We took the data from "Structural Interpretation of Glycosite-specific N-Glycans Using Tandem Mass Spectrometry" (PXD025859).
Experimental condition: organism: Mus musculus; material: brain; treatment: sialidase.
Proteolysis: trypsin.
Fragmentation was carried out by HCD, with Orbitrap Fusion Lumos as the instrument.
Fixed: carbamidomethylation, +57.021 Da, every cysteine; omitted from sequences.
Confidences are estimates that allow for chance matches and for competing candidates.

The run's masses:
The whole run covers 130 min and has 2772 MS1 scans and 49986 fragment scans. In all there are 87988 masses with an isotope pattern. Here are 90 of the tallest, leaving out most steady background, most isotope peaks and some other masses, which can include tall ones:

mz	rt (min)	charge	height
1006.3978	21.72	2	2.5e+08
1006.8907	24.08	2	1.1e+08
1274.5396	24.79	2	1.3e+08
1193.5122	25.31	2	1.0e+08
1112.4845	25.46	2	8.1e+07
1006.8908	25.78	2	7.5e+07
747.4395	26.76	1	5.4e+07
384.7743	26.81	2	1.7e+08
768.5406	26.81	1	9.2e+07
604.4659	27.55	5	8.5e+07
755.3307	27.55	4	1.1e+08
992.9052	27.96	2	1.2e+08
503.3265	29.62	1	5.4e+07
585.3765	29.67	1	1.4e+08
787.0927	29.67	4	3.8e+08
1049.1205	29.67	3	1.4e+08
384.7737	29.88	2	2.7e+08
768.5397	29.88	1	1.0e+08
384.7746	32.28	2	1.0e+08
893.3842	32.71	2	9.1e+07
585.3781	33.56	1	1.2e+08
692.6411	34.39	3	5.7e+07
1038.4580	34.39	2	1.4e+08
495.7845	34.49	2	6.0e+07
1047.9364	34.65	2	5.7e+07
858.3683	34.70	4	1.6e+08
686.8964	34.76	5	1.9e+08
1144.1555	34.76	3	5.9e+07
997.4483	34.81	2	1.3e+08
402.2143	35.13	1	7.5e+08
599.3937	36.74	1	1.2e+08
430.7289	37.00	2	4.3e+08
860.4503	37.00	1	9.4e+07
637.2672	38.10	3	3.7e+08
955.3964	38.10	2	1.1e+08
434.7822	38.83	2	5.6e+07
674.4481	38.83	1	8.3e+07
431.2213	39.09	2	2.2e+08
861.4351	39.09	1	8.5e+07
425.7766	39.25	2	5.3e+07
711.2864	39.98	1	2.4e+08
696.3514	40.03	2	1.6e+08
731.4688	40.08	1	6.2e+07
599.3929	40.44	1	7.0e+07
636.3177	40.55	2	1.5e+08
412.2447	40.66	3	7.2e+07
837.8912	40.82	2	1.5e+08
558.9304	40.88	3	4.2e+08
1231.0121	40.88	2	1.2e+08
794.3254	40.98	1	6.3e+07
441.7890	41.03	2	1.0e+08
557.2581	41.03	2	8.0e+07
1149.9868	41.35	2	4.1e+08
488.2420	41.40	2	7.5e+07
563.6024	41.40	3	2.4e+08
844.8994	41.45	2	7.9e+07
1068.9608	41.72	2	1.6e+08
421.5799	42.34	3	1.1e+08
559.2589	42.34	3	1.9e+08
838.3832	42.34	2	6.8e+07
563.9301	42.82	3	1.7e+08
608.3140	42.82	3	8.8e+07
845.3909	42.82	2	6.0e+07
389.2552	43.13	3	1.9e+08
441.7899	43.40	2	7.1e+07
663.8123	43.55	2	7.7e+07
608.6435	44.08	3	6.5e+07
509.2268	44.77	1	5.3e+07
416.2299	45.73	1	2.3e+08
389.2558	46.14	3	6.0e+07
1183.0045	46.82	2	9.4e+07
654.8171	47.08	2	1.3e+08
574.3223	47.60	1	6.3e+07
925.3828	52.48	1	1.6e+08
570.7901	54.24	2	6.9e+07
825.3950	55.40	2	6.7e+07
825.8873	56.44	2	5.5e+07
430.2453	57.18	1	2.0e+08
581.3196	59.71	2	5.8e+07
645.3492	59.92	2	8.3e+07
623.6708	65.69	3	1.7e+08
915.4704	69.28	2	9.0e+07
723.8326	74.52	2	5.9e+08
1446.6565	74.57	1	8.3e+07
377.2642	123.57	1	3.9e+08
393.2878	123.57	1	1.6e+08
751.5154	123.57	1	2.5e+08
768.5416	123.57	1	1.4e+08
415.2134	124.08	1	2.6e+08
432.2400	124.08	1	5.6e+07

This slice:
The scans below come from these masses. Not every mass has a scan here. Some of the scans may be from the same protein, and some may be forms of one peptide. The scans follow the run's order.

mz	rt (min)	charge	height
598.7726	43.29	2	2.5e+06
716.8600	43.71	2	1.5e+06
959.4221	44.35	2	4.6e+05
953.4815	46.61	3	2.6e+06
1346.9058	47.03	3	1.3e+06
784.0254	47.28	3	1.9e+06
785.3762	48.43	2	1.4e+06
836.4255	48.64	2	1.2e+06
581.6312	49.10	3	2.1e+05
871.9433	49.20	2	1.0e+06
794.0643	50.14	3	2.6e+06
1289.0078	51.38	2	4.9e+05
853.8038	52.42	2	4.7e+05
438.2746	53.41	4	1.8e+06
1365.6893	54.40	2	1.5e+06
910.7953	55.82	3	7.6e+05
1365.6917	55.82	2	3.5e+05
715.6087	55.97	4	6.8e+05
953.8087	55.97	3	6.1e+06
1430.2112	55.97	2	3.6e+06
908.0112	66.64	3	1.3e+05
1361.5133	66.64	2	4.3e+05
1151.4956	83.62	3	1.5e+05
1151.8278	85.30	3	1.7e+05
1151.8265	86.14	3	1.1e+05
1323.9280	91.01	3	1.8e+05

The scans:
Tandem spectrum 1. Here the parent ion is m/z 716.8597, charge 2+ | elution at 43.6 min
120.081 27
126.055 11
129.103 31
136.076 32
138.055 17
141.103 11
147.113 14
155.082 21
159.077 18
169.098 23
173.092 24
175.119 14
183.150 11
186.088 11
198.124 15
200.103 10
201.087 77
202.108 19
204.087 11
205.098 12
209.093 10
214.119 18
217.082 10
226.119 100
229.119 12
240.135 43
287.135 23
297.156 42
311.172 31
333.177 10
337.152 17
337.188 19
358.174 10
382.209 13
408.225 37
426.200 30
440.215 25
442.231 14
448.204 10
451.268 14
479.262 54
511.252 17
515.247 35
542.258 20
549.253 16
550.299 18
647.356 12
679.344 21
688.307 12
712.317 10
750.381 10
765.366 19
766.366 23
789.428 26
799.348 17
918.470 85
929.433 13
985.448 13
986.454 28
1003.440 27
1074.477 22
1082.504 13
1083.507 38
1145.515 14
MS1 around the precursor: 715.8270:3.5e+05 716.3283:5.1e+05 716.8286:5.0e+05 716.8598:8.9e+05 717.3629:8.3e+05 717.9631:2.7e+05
Annotated peaks: a2 at 141.103, b2 at 169.098, y2-H2O at 201.087, AAA internal at 214.119, b3 at 240.135, PQA internal at 297.156, APAA internal at 311.172, b4 at 337.188, b5 at 408.225, AEPQ internal at 426.200, PAAAE internal at 440.215, a6 at 451.268, b6 at 479.262, y5 at 515.247, b8 at 647.356, b10 at 789.428, b11 at 918.470
Ranked matches:
1) APAPAAPAAAEPQAEA	0.99

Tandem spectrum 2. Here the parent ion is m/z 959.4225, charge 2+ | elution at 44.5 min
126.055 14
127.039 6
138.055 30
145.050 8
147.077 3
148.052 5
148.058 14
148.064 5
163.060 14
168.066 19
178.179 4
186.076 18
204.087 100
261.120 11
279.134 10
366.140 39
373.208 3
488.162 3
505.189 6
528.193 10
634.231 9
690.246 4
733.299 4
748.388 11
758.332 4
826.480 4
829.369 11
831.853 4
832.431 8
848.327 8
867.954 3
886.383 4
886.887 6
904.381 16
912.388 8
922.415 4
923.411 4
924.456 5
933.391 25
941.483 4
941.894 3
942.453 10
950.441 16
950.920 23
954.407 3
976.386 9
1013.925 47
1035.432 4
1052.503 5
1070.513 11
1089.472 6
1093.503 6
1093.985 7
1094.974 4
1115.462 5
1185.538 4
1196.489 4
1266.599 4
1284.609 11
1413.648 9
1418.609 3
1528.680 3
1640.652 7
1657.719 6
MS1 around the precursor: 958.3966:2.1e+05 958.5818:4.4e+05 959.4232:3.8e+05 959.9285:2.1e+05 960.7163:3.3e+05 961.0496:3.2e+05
Annotated peaks: y1 at 147.077, y2 at 261.120, y4-NH3 at 488.162, y4 at 505.189, y5 at 634.231, y6 at 733.299, b6 at 758.332, b7 at 829.369, y7 at 848.327, b15^2 at 886.383, b15^2 iso1 at 886.887, b8 at 942.453, y8 at 976.386, b9-H2O at 1052.503, b9 at 1070.513, y9 at 1089.472, b10 at 1185.538, b11-H2O at 1266.599, b11 at 1284.609, b12 at 1413.648, b13 at 1528.680, b14 at 1657.719
Ranked matches:
1) EEQNKEALQDVEDENQ	0.99

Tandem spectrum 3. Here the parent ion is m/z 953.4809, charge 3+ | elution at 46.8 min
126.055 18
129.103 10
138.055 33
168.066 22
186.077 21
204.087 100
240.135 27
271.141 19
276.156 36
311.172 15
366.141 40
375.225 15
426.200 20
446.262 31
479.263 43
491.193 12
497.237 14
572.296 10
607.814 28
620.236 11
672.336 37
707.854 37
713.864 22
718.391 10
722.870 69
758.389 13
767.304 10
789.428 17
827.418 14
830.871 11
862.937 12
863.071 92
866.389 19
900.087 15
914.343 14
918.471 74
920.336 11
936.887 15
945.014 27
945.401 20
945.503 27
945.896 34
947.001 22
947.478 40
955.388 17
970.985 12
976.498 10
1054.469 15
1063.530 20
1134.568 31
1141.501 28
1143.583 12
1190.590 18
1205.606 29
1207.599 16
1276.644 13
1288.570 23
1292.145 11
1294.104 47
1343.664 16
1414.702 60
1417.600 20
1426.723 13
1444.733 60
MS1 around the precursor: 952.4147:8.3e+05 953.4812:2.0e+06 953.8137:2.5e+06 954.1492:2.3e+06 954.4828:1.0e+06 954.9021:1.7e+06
Compared with scan 1, this peptide measures about 1425.72 Da heavier. The peaks in common include scan 1's b3, b6, b10 and b11.
Annotated peaks: b3 at 240.135, y2 at 276.156, APAA internal at 311.172, y3 at 375.225, AEPQ internal at 426.200, y4 at 446.262, b6 at 479.263, PQAEA internal at 497.237, y15-H2O^2 at 713.864, b9 at 718.391, y15^2 at 722.870, y16^2 at 758.389, b10 at 789.428, b11 at 918.471, parent-H2O^3 at 947.478, y20^2 at 970.985, y9 at 976.498, y10 at 1063.530, y11 at 1134.568, b13 at 1143.583, y25^2 at 1190.590, y12 at 1205.606, y13 at 1276.644, b15 at 1343.664, b16 at 1414.702, y15-H2O at 1426.723, y15 at 1444.733
Ranked matches:
1) APAPAAPAAAEPQAEAPAAAASSEQSVAVKE	0.90
2) PAAPAAPAAAEPQAEAPAAAASSEQSVAVKE	0.05
The order of two neighbouring residues is in doubt.
Likely interfering peptide: SCSGVEFSTSGSSNTDTGK (2+), giving b5 at 491.193, b6 at 620.236, b7 at 767.304, y9 at 866.389, b9 at 955.388, y11 at 1054.469, y12 at 1141.501, y13 at 1288.570

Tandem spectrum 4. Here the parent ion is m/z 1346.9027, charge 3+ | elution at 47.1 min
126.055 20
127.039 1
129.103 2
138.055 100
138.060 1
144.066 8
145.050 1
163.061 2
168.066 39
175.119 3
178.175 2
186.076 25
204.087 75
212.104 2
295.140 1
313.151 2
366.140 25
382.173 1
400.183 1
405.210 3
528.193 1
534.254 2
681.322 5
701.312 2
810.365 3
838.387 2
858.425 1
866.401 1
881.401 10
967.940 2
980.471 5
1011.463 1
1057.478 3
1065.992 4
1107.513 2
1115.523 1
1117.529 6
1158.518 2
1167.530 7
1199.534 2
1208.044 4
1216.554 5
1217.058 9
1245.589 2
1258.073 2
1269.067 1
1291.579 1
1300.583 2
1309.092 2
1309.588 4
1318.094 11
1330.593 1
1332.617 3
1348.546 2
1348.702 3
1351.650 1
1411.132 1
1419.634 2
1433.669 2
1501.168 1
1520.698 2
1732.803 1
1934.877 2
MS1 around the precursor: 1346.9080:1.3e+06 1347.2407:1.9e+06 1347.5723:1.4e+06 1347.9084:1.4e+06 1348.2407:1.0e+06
Annotated peaks: oxonium HexNAc fragment at 138.055, oxonium HexNAc fragment at 144.066, oxonium HexNAc-2H2O at 168.066, y1 at 175.119, oxonium HexNAc-H2O at 186.076, oxonium HexNAc at 204.087, PN internal at 212.104, PNT-H2O internal at 295.140, PNT internal at 313.151, oxonium HexHexNAc at 366.140, PNTS internal at 400.183, y3 at 405.210, oxonium Hex2HexNAc at 528.193, y4 at 534.254, y5 at 681.322, b7 at 701.312, y6 at 810.365, y15^2 at 866.401, y7 at 881.401, y8 at 980.471, y19-NH3^2 at 1057.478, y19^2 at 1065.992, y20^2 at 1115.523, y9 at 1117.529, Y0^2 at 1216.554, Y0^2 iso1 at 1217.058, y10 at 1245.589, Y1^2 at 1318.094, y11 at 1332.617, Y2^2 at 1419.634, y12 at 1433.669, y13 at 1520.698
Ranked matches:
1) SDVPNTSPNSTSQHVAEFETER plus an N-glycan near 1607 Da; its composition is open	0.90

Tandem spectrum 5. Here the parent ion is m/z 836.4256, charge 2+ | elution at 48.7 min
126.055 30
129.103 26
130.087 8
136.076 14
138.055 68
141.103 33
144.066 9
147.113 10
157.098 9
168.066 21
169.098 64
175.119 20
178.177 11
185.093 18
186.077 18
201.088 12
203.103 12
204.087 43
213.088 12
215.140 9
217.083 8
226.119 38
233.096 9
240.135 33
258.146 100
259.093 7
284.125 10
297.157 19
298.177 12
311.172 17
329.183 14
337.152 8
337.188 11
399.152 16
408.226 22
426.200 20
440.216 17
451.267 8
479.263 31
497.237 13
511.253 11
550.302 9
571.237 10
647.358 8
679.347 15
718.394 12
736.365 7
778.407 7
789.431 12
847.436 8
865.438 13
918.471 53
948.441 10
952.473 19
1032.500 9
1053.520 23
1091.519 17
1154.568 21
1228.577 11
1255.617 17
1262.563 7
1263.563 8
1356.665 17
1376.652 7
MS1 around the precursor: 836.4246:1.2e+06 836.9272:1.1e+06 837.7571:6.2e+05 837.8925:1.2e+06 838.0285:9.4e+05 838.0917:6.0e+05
Compared with scan 1, this peptide measures about 239.13 Da heavier. The peaks in common include that scan's b2, b3, b4, b5, b6, b8, b10 and b11.
Annotated peaks: a2 at 141.103, b2 at 169.098, b3 at 240.135, y3 at 258.146, PQA internal at 297.157, y4-H2O at 311.172, y4 at 329.183, b4 at 337.188, b5 at 408.226, AEPQ internal at 426.200, y5-H2O at 440.216, a6 at 451.267, b6 at 479.263, PQAEA internal at 497.237, y6-H2O at 511.253, b8 at 647.358, b9 at 718.394, y8-H2O at 736.365, b10 at 789.431, b11 at 918.471
Ranked matches:
1) APAPAAPAAAEPQAEAPAA	0.99

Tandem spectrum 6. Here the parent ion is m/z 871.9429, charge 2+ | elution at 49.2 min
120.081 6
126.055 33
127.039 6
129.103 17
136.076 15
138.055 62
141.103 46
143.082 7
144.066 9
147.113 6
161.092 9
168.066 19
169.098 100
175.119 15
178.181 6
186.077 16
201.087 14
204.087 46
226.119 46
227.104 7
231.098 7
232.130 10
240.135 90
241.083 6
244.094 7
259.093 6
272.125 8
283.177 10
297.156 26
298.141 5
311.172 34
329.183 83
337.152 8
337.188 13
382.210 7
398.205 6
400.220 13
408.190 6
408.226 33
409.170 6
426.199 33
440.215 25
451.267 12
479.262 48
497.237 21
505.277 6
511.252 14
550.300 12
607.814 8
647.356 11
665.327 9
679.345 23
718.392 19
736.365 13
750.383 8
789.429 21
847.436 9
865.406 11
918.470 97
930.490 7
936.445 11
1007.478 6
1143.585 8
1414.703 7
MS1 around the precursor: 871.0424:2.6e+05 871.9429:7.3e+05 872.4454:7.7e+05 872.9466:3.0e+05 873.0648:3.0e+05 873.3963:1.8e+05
Compared with scan 5, the neutral mass is about 71.03 Da heavier. Recurring here: scan 5's b3, b4, b5, b6, b8, b9, b10 and b11. Moved by the same mass: that scan's y3 to 329.183 (y4 here), y4 to 400.220 (y5 here).
Annotated peaks: a2 at 141.103, y2-H2O at 143.082, y2 at 161.092, b2 at 169.098, AE internal at 201.087, PQ internal at 226.119, EP internal at 227.104, y3 at 232.130, b3 at 240.135, AAE internal at 272.125, PQA internal at 297.156, AEP internal at 298.141, y4-H2O at 311.172, y4 at 329.183, b4 at 337.188, y5 at 400.220, b5 at 408.226, AEPQ internal at 426.199, PAAAE internal at 440.215, a6 at 451.267, b6 at 479.262, PQAEA internal at 497.237, PAPAAP internal at 505.277, y6-H2O at 511.252, b8 at 647.356, b9 at 718.392, b10 at 789.429, b11 at 918.470, y10-H2O at 936.445, y11-H2O at 1007.478, b13 at 1143.585, b16 at 1414.703
Ranked matches:
1) APAPAAPAAAEPQAEAPAAA	0.99

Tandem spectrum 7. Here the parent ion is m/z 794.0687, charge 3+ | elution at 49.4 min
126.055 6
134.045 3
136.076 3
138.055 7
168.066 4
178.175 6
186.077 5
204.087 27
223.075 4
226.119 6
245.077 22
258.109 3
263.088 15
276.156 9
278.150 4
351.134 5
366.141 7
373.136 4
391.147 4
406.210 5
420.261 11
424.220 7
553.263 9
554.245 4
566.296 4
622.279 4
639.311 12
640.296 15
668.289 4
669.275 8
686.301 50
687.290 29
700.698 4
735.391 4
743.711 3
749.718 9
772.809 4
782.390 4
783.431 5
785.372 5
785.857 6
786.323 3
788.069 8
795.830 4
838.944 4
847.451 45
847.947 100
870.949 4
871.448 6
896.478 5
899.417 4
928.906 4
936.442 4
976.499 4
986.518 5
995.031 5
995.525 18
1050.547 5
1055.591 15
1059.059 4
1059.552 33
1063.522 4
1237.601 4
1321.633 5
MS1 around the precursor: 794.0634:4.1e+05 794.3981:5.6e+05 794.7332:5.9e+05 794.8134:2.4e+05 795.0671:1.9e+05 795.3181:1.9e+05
Compared with scan 3, the neutral mass is about 478.24 Da lighter. Shared peaks include that scan's y2, y9 and y10.
Annotated peaks: y2 at 276.156, parent-H2O^3 at 788.069, y8-H2O at 871.448, b10 at 936.442, y9 at 976.499, y10 at 1063.522
Ranked matches:
1) PAAAEPQAEAPAAAASSEQSVAVKE	0.55

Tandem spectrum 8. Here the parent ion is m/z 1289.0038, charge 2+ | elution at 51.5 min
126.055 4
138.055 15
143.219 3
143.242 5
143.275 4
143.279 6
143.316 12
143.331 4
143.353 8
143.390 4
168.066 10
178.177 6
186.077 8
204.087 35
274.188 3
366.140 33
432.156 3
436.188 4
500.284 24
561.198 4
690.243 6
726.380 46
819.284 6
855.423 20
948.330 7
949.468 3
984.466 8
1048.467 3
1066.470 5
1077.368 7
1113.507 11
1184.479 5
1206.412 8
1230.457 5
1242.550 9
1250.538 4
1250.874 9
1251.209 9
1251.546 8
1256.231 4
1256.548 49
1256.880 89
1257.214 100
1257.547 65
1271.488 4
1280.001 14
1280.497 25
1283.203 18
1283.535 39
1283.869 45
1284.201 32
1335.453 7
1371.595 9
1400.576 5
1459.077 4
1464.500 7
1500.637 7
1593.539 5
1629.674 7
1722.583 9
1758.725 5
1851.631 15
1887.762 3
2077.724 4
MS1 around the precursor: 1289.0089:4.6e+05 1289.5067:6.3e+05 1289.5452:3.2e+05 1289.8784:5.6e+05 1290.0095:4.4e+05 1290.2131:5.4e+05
Annotated peaks: y2 at 274.188, b4 at 432.156, y4 at 500.284, b5 at 561.198, b6 at 690.243, y6 at 726.380, b7 at 819.284, y7 at 855.423, b8 at 948.330, y8 at 984.466, b9 at 1077.368, y9 at 1113.507, b10 at 1206.412, b20^2 at 1230.457, y10 at 1242.550, parent-H2O^2 at 1280.001, parent-NH3^2 at 1280.497, b11 at 1335.453, y11 at 1371.595, b12 at 1464.500, y12 at 1500.637, b13 at 1593.539, y13 at 1629.674, b14 at 1722.583, y14 at 1758.725, b15 at 1851.631, y15 at 1887.762, b17 at 2077.724
Ranked matches:
1) ACAEEEEEEEEEEEEPEPERV	0.99

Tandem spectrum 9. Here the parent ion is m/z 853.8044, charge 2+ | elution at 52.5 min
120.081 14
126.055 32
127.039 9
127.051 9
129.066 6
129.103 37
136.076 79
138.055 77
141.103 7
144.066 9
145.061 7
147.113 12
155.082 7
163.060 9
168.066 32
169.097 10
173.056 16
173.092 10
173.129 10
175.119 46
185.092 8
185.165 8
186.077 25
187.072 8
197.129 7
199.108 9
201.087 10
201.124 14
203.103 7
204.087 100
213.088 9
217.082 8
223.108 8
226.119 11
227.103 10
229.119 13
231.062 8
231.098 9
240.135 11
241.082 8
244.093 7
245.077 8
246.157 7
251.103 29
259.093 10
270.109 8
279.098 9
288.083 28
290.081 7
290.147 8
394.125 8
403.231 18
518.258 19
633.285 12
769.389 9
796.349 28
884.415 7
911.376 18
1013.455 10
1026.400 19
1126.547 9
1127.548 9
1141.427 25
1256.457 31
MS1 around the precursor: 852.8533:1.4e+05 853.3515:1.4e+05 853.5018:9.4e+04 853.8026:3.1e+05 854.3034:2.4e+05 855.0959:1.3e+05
Annotated peaks: immonium Y at 136.076, a2 at 145.061, b2 at 173.056, y1 at 175.119, b3 at 288.083, y2 at 290.147, DDY internal at 394.125, y3 at 403.231, y4 at 518.258, y5 at 633.285, y6 at 796.349, y7 at 911.376, y8 at 1026.400, y9 at 1141.427, y10 at 1256.457
Ranked matches:
1) GDDYDDDDYDDIDR	0.99

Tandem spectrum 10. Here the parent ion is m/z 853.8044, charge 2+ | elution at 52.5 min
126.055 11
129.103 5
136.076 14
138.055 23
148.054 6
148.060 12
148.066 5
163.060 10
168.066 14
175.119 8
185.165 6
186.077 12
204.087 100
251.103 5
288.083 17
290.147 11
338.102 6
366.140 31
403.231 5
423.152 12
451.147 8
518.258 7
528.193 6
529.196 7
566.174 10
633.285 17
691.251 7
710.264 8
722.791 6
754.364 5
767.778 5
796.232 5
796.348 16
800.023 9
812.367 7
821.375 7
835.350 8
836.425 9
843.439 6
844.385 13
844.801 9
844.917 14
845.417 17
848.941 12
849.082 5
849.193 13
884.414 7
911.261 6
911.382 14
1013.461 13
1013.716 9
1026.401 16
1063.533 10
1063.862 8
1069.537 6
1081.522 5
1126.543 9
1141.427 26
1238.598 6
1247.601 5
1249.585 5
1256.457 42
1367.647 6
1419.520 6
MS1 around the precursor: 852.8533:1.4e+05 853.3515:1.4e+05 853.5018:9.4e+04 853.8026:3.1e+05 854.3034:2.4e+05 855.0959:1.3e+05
Same precursor as scan 9 and at about the same time. The peaks in common include that scan's y3, y4, y5, y6, y7, y8, y9 and y10.
Annotated peaks: immonium Y at 136.076, y1 at 175.119, b3 at 288.083, y2 at 290.147, y3 at 403.231, a4 at 423.152, b4 at 451.147, y4 at 518.258, b5 at 566.174, y5 at 633.285, y11^2 at 710.264, y12^2 at 767.778, b7 at 796.232, y6 at 796.348, parent-H2O^2 at 844.801, b8 at 911.261, y7 at 911.382, y8 at 1026.401, y9 at 1141.427, y10 at 1256.457, y11 at 1419.520
Ranked matches:
1) GDDYDDDDYDDIDR	0.99

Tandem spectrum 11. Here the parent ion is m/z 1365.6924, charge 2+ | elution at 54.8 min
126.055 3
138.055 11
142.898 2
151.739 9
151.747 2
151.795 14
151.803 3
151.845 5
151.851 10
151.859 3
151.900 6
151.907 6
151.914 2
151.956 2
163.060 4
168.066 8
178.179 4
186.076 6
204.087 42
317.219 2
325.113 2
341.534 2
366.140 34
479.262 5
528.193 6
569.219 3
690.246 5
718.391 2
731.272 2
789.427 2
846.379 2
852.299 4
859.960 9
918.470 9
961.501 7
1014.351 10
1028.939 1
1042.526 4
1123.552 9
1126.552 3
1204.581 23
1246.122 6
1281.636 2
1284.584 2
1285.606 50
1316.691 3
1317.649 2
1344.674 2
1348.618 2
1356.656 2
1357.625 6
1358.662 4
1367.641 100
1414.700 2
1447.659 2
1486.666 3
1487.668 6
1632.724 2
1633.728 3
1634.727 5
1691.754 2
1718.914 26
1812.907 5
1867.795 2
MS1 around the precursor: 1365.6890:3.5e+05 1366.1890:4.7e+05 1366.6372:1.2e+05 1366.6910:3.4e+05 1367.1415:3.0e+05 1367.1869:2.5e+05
Annotated peaks: none made
Ranked matches: unidentified

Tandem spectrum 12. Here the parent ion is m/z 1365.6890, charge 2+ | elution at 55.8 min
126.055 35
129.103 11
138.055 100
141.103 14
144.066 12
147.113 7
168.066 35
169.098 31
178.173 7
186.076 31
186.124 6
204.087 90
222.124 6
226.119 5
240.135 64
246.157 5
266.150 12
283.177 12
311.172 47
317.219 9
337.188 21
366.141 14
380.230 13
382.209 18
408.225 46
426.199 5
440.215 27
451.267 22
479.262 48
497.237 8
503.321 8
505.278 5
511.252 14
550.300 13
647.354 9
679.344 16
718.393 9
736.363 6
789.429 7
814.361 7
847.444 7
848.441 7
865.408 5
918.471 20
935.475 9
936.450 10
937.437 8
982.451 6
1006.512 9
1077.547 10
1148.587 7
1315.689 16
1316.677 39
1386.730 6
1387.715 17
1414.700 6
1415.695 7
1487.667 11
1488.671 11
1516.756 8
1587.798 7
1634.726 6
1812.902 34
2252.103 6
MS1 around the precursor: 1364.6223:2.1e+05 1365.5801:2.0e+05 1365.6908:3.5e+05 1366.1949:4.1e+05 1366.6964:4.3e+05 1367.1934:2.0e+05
Compared with scan 3, this peptide measures about 128.06 Da lighter. The peaks in common include that scan's b3, b6, b9, b10, b11 and b16. Moved by the same mass: scan 3's y9 to 848.441 (y8 here), y10 to 935.475 (y9 here), y11 to 1006.512 (y10 here), y12 to 1077.547 (y11 here), y13 to 1148.587 (y12 here).
Annotated peaks: y1-H2O at 129.103, a2 at 141.103, y1 at 147.113, b2 at 169.098, b3-H2O at 222.124, PQ internal at 226.119, b3 at 240.135, PAP internal at 266.150, APAA internal at 311.172, y3 at 317.219, b4 at 337.188, a5 at 380.230, PAAAA internal at 382.209, b5 at 408.225, AEPQ internal at 426.199, PAAAE internal at 440.215, a6 at 451.267, b6 at 479.262, PQAEA internal at 497.237, y5 at 503.321, PAPAAP internal at 505.278, b8 at 647.354, b9 at 718.393, b10 at 789.429, y8 at 848.441, b11 at 918.471, y9 at 935.475, y10 at 1006.512, y11 at 1077.547, y12 at 1148.587, y14 at 1316.677, y15 at 1387.715, b16 at 1414.700, b16 iso1 at 1415.695, y16 at 1516.756, y17 at 1587.798, y19 at 1812.902, y24 at 2252.103
Ranked matches:
1) APAPAAPAAAEPQAEAPAAAASSEQ[+0.9840]SVAVK	0.95

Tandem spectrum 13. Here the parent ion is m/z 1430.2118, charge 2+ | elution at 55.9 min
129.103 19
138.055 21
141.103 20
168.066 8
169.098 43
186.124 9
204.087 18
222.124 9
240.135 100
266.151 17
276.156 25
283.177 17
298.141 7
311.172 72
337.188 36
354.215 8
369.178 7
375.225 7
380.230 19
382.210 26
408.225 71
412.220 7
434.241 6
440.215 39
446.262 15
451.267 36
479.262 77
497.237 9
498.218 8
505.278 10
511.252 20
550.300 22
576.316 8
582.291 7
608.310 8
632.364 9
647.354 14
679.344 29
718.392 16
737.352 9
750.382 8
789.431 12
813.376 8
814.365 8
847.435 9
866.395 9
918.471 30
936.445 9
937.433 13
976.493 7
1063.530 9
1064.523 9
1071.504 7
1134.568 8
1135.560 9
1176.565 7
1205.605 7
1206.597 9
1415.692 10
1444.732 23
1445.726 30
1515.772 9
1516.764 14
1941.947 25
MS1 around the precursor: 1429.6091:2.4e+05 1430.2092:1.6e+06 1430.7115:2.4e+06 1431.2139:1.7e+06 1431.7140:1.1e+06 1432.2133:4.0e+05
Against scan 3, this peptide measures about 0.99 Da heavier. Shared peaks include scan 3's y2, y3, y4, y9, y10, y11, y12 and y15. Shifted by that mass: scan 3's b16 to 1415.692.
Annotated peaks: a2 at 141.103, b2 at 169.098, b3-H2O at 222.124, b3 at 240.135, PAP internal at 266.151, y2 at 276.156, AEP internal at 298.141, APAA internal at 311.172, b4 at 337.188, AAEP internal at 369.178, y3 at 375.225, a5 at 380.230, PAAAA internal at 382.210, b5 at 408.225, PAAAE internal at 440.215, y4 at 446.262, a6 at 451.267, b6 at 479.262, PQ[+0.9840]AEA internal at 498.218, PAPAAP internal at 505.278, b7 at 576.316, y6 at 632.364, b8 at 647.354, b9 at 718.392, b10 at 789.431, b11 at 918.471, y9 at 976.493, y10 at 1063.530, y11 at 1134.568, y12 at 1205.605, b16 at 1415.692, y15 at 1444.732, y15 iso1 at 1445.726, y16 at 1515.772, y16 iso1 at 1516.764, y20 at 1941.947
Ranked matches:
1) APAPAAPAAAEPQ[+0.9840]AEAPAAAASSEQSVAVKE	0.95

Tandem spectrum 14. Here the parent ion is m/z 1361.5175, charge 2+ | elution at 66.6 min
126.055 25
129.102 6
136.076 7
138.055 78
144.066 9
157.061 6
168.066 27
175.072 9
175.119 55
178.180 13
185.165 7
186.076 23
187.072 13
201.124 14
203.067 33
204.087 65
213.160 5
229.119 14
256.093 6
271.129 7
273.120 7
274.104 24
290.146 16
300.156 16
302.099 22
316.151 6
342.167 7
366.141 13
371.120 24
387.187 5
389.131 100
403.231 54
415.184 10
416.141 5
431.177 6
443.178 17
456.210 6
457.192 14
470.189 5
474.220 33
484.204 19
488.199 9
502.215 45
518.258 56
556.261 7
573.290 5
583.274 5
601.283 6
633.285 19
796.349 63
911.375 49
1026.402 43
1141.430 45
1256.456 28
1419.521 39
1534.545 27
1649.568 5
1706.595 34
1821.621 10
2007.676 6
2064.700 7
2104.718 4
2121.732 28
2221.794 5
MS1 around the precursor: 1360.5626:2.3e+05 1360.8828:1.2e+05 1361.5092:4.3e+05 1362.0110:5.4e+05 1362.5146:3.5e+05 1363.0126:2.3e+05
Compared with scan 9, the neutral mass is about 1015.43 Da heavier. Shared peaks include scan 9's y3, y4, y5, y6, y7, y8, y9 and y10.
Annotated peaks: immonium Y at 136.076, a2 at 175.072, y1 at 175.119, LV-CO internal at 185.165, DA internal at 187.072, DL-CO internal at 201.124, b2 at 203.067, LV internal at 213.160, DL internal at 229.119, b3-H2O at 256.093, y2-NH3 at 273.120, b3 at 274.104, y2 at 290.146, ADL internal at 300.156, DAD internal at 302.099, b4-H2O at 371.120, b4 at 389.131, y3 at 403.231, DADL internal at 415.184, a5 at 474.220, b5-H2O at 484.204, b5 at 502.215, y4 at 518.258, a6 at 573.290, b6-H2O at 583.274, b6 at 601.283, y5 at 633.285, y6 at 796.349, y7 at 911.375, y8 at 1026.402, y9 at 1141.430, y10 at 1256.456, y11 at 1419.521, y12 at 1534.545, y13 at 1649.568, y14 at 1706.595, y15 at 1821.621, y17 at 2007.676, y18 at 2064.700, y19-NH3 at 2104.718, y19 at 2121.732
Ranked matches:
1) SDADLVGGGEDGDDYDDDDYDDIDR	0.99

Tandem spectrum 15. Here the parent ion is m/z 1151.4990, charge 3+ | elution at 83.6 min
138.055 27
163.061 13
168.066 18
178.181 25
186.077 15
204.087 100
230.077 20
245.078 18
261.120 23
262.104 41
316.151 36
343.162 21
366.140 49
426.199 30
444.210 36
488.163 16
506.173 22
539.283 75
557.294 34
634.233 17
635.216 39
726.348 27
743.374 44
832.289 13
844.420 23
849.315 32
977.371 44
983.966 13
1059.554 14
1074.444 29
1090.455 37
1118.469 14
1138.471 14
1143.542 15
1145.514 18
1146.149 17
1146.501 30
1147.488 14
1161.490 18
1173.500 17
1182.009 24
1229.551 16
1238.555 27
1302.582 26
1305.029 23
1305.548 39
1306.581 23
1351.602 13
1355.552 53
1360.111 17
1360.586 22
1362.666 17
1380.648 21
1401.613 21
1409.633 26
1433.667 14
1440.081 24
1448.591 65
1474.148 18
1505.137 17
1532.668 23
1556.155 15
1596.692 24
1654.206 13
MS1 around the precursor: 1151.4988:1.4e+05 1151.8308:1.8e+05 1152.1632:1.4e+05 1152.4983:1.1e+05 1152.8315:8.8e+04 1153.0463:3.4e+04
Annotated peaks: b2 at 230.077, y2-NH3 at 245.078, y2 at 262.104, b3 at 343.162, b4-H2O at 426.199, b4 at 444.210, y4-H2O at 488.163, y4 at 506.173, b5-H2O at 539.283, b5 at 557.294, y5 at 635.216, b6-NH3 at 726.348, b6 at 743.374, y7-NH3 at 832.289, b7 at 844.420, y7 at 849.315, y8 at 977.371, y19^2 at 1074.444, y9 at 1090.455, y20^2 at 1138.471, b20^2 at 1146.501, y10 at 1161.490, b21-NH3^2 at 1173.500, b21^2 at 1182.009, b22-H2O^2 at 1229.551, b22^2 at 1238.555, b23^2 at 1302.582, y23^2 at 1305.029, y24^2 at 1355.552, y12-NH3 at 1401.613, b25^2 at 1409.633, y25-NH3^2 at 1440.081, y25^2 at 1448.591, b26^2 at 1474.148, y26^2 at 1505.137, y13 at 1532.668
Ranked matches:
1) DNLTLWTSDMQGDGEEQNKEALQDVEDEN[+0.9840]Q	0.75
2) DNLTLWTSDMQGDGEEQNKEALQDVEDENQ[+0.9840]	0.20
These differ only in where the modification sits.

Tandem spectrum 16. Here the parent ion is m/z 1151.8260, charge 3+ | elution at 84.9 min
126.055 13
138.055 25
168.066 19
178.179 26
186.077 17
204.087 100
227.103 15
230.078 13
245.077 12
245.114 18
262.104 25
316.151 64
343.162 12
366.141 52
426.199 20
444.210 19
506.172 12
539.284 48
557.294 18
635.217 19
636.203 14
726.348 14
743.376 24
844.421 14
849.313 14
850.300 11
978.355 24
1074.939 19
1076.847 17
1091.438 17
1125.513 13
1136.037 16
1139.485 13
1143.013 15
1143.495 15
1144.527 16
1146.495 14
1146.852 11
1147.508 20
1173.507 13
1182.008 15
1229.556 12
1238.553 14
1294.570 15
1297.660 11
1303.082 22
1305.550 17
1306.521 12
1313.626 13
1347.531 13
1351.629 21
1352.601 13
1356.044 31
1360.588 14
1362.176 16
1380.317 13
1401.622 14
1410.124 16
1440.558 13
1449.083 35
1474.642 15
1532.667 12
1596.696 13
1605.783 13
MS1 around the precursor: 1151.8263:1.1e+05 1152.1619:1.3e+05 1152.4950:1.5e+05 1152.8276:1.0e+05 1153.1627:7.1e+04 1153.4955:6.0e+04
Annotated peaks: b2 at 230.078, y2-NH3 at 245.077, y2 at 262.104, b3 at 343.162, b4-H2O at 426.199, b4 at 444.210, y4 at 506.172, b5-H2O at 539.284, b5 at 557.294, y5 at 635.217, b6-NH3 at 726.348, b6 at 743.376, b7 at 844.421, y7 at 849.313, y8 at 978.355, y19^2 at 1074.939, y9 at 1091.438, b20^2 at 1146.495, b21-NH3^2 at 1173.507, b21^2 at 1182.008, b22-H2O^2 at 1229.556, b22^2 at 1238.553, b23-NH3^2 at 1294.570, b23^2 at 1303.082, y24-NH3^2 at 1347.531, y24^2 at 1356.044, b24^2 at 1360.588, b25^2 at 1410.124, y25-NH3^2 at 1440.558, y25^2 at 1449.083, b26^2 at 1474.642
Ranked matches:
1) DNLTLWTSDMQGDGEEQNKEALQ[+0.9840]DVEDEN[+0.9840]Q	0.50
2) DNLTLWTSDMQGDGEEQNKEALQ[+0.9840]DVEDENQ[+0.9840]	0.45
These differ only in where the modification sits.

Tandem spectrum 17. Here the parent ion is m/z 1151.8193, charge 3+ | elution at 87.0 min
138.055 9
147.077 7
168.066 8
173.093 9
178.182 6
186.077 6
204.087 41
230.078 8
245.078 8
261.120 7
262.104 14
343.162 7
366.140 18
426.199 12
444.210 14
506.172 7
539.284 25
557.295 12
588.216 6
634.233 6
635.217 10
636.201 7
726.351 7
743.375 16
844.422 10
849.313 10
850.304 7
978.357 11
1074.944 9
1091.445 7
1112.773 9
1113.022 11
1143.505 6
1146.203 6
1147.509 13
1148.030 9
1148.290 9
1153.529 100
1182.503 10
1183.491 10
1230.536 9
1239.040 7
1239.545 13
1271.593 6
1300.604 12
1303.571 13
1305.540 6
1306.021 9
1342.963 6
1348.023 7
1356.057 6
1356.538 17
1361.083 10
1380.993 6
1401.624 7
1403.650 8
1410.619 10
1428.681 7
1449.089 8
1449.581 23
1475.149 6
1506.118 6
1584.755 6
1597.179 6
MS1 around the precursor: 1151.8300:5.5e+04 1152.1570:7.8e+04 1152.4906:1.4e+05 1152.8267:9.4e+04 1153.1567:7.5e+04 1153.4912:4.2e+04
Annotated peaks: y1 at 147.077, b2 at 230.078, y2-NH3 at 245.078, y2 at 262.104, b3 at 343.162, b4-H2O at 426.199, b4 at 444.210, y4 at 506.172, b5-H2O at 539.284, b5 at 557.295, y5 at 635.217, b6-NH3 at 726.351, b6 at 743.375, b7 at 844.422, y7 at 849.313, y8 at 978.357, y19^2 at 1074.944, y9 at 1091.445, y24^2 at 1356.057, y25^2 at 1449.089, y25^2 iso1 at 1449.581
Ranked matches:
1) DNLTLWTSDMQGDGEEQNKEALQ[+0.9840]DVEDEN[+0.9840]Q	0.35
2) DNLTLWTSDMQGDGEEQNKEALQ[+0.9840]DVEDENQ[+0.9840]	0.10
3) DNLTLWTSDMQGDGEEQ[+0.9840]NKEALQDVEDEN[+0.9840]Q	0.10
4) DNLTLWTSDMQGDGEEQN[+0.9840]KEALQDVEDEN[+0.9840]Q	0.05
These differ only in where the modification sits.

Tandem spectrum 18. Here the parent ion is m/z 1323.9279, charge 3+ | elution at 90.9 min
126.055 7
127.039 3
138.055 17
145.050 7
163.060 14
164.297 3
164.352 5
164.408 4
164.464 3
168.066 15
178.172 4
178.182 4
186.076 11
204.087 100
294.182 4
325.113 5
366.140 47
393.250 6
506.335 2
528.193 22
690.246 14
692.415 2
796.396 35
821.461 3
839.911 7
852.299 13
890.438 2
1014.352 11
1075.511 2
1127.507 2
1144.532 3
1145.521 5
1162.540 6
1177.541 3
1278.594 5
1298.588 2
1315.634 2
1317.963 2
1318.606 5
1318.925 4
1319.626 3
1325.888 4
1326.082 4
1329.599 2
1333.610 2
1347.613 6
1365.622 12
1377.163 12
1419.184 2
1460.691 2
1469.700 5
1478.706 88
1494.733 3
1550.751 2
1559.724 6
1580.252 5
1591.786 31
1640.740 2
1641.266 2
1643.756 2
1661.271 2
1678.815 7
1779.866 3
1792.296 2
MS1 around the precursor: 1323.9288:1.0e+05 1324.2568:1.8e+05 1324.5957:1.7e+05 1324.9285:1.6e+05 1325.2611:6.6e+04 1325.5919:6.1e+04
Annotated peaks: oxonium HexNAc fragment at 138.055, oxonium HexNAc-2H2O at 168.066, oxonium HexNAc-H2O at 186.076, oxonium HexNAc at 204.087, y2 at 294.182, oxonium HexHexNAc at 366.140, y3 at 393.250, y4 at 506.335, oxonium Hex2HexNAc at 528.193, y5 at 692.415, y13^2 at 796.396, y6 at 821.461, y14^2 at 839.911, y15^2 at 890.438, b9 at 1075.511, b10-H2O at 1144.532, b10-NH3 at 1145.521, b10 at 1162.540, Y0^2 at 1377.163, Y1^2 at 1478.706, y12 at 1494.733, Y2^2 at 1580.252, y13 at 1591.786, Y3^2 at 1661.271, y14 at 1678.815, y15 at 1779.866
Ranked matches:
1) YYIYNGSLTSPPCTDTVEWIVFK plus an N-glycan near 1216 Da; its composition is open	0.90

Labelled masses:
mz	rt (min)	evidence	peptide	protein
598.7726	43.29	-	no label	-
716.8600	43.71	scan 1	APAPAAPAAAEPQAEA	Basp1
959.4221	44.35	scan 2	EEQNKEALQDVEDENQ	Ywhae
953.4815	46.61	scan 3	APAPAAPAAAEPQAEAPAAAASSEQSVAVKE	Basp1
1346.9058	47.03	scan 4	SDVPNTSPNSTSQHVAEFETER with an N-glycan of about 1607 Da, composition not settled	Ptprz1
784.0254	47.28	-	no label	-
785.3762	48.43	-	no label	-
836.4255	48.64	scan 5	APAPAAPAAAEPQAEAPAA	Basp1
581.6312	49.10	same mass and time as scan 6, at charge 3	APAPAAPAAAEPQAEAPAAA	Basp1
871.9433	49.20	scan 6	APAPAAPAAAEPQAEAPAAA	Basp1
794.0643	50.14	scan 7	PAAAEPQAEAPAAAASSEQSVAVKE (uncertain)	Basp1, if the peptide is right
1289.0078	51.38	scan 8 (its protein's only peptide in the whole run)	ACAEEEEEEEEEEEEPEPERV	Mbd3 (rests on one peptide)
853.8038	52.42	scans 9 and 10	GDDYDDDDYDDIDR	Ptprz1
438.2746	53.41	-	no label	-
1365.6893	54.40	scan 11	no label	-
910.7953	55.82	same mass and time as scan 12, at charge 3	APAPAAPAAAEPQAEAPAAAASSEQ[+0.9840]SVAVK	Basp1
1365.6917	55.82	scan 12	APAPAAPAAAEPQAEAPAAAASSEQ[+0.9840]SVAVK	Basp1
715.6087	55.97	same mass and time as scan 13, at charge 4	APAPAAPAAAEPQ[+0.9840]AEAPAAAASSEQSVAVKE	Basp1
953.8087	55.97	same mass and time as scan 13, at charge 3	APAPAAPAAAEPQ[+0.9840]AEAPAAAASSEQSVAVKE	Basp1
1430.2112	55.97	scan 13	APAPAAPAAAEPQ[+0.9840]AEAPAAAASSEQSVAVKE	Basp1
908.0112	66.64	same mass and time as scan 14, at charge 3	SDADLVGGGEDGDDYDDDDYDDIDR	Ptprz1
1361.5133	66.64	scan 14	SDADLVGGGEDGDDYDDDDYDDIDR	Ptprz1
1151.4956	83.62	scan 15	DNLTLWTSDMQGDGEEQNKEALQDVEDEN[+0.9840]Q (site uncertain)	Ywhae
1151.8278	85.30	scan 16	DNLTLWTSDMQGDGEEQNKEALQ[+0.9840]DVEDEN[+0.9840]Q (site uncertain)	Ywhae
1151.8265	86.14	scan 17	DNLTLWTSDMQGDGEEQNKEALQ[+0.9840]DVEDEN[+0.9840]Q (only a guess)	Ywhae, if the peptide is right
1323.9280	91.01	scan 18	YYIYNGSLTSPPCTDTVEWIVFK plus an N-glycan near 1216 Da; its composition is open	Ptprz1

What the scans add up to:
- Scans 1, 3, 5, 6, 12 and 13: 5 peptides of Brain acid soluble protein 1 (Basp1, Q91XV3). These scans cover residues 196-226 of its 226 residues. Scan 7 may belong here too.
- Scans 2, 15 and 16: 2 peptides of 14-3-3 protein epsilon (Ywhae, P62259). These scans cover residues 226-255 of its 255 residues. Scan 17 may belong here too.
- Scans 4, 9, 10, 14 and 18: 4 peptides of Receptor-type tyrosine-protein phosphatase zeta (Ptprz1, B9EKR1). These scans cover residues 228-250, 493-514 and 1416-1440 of its 2312 residues.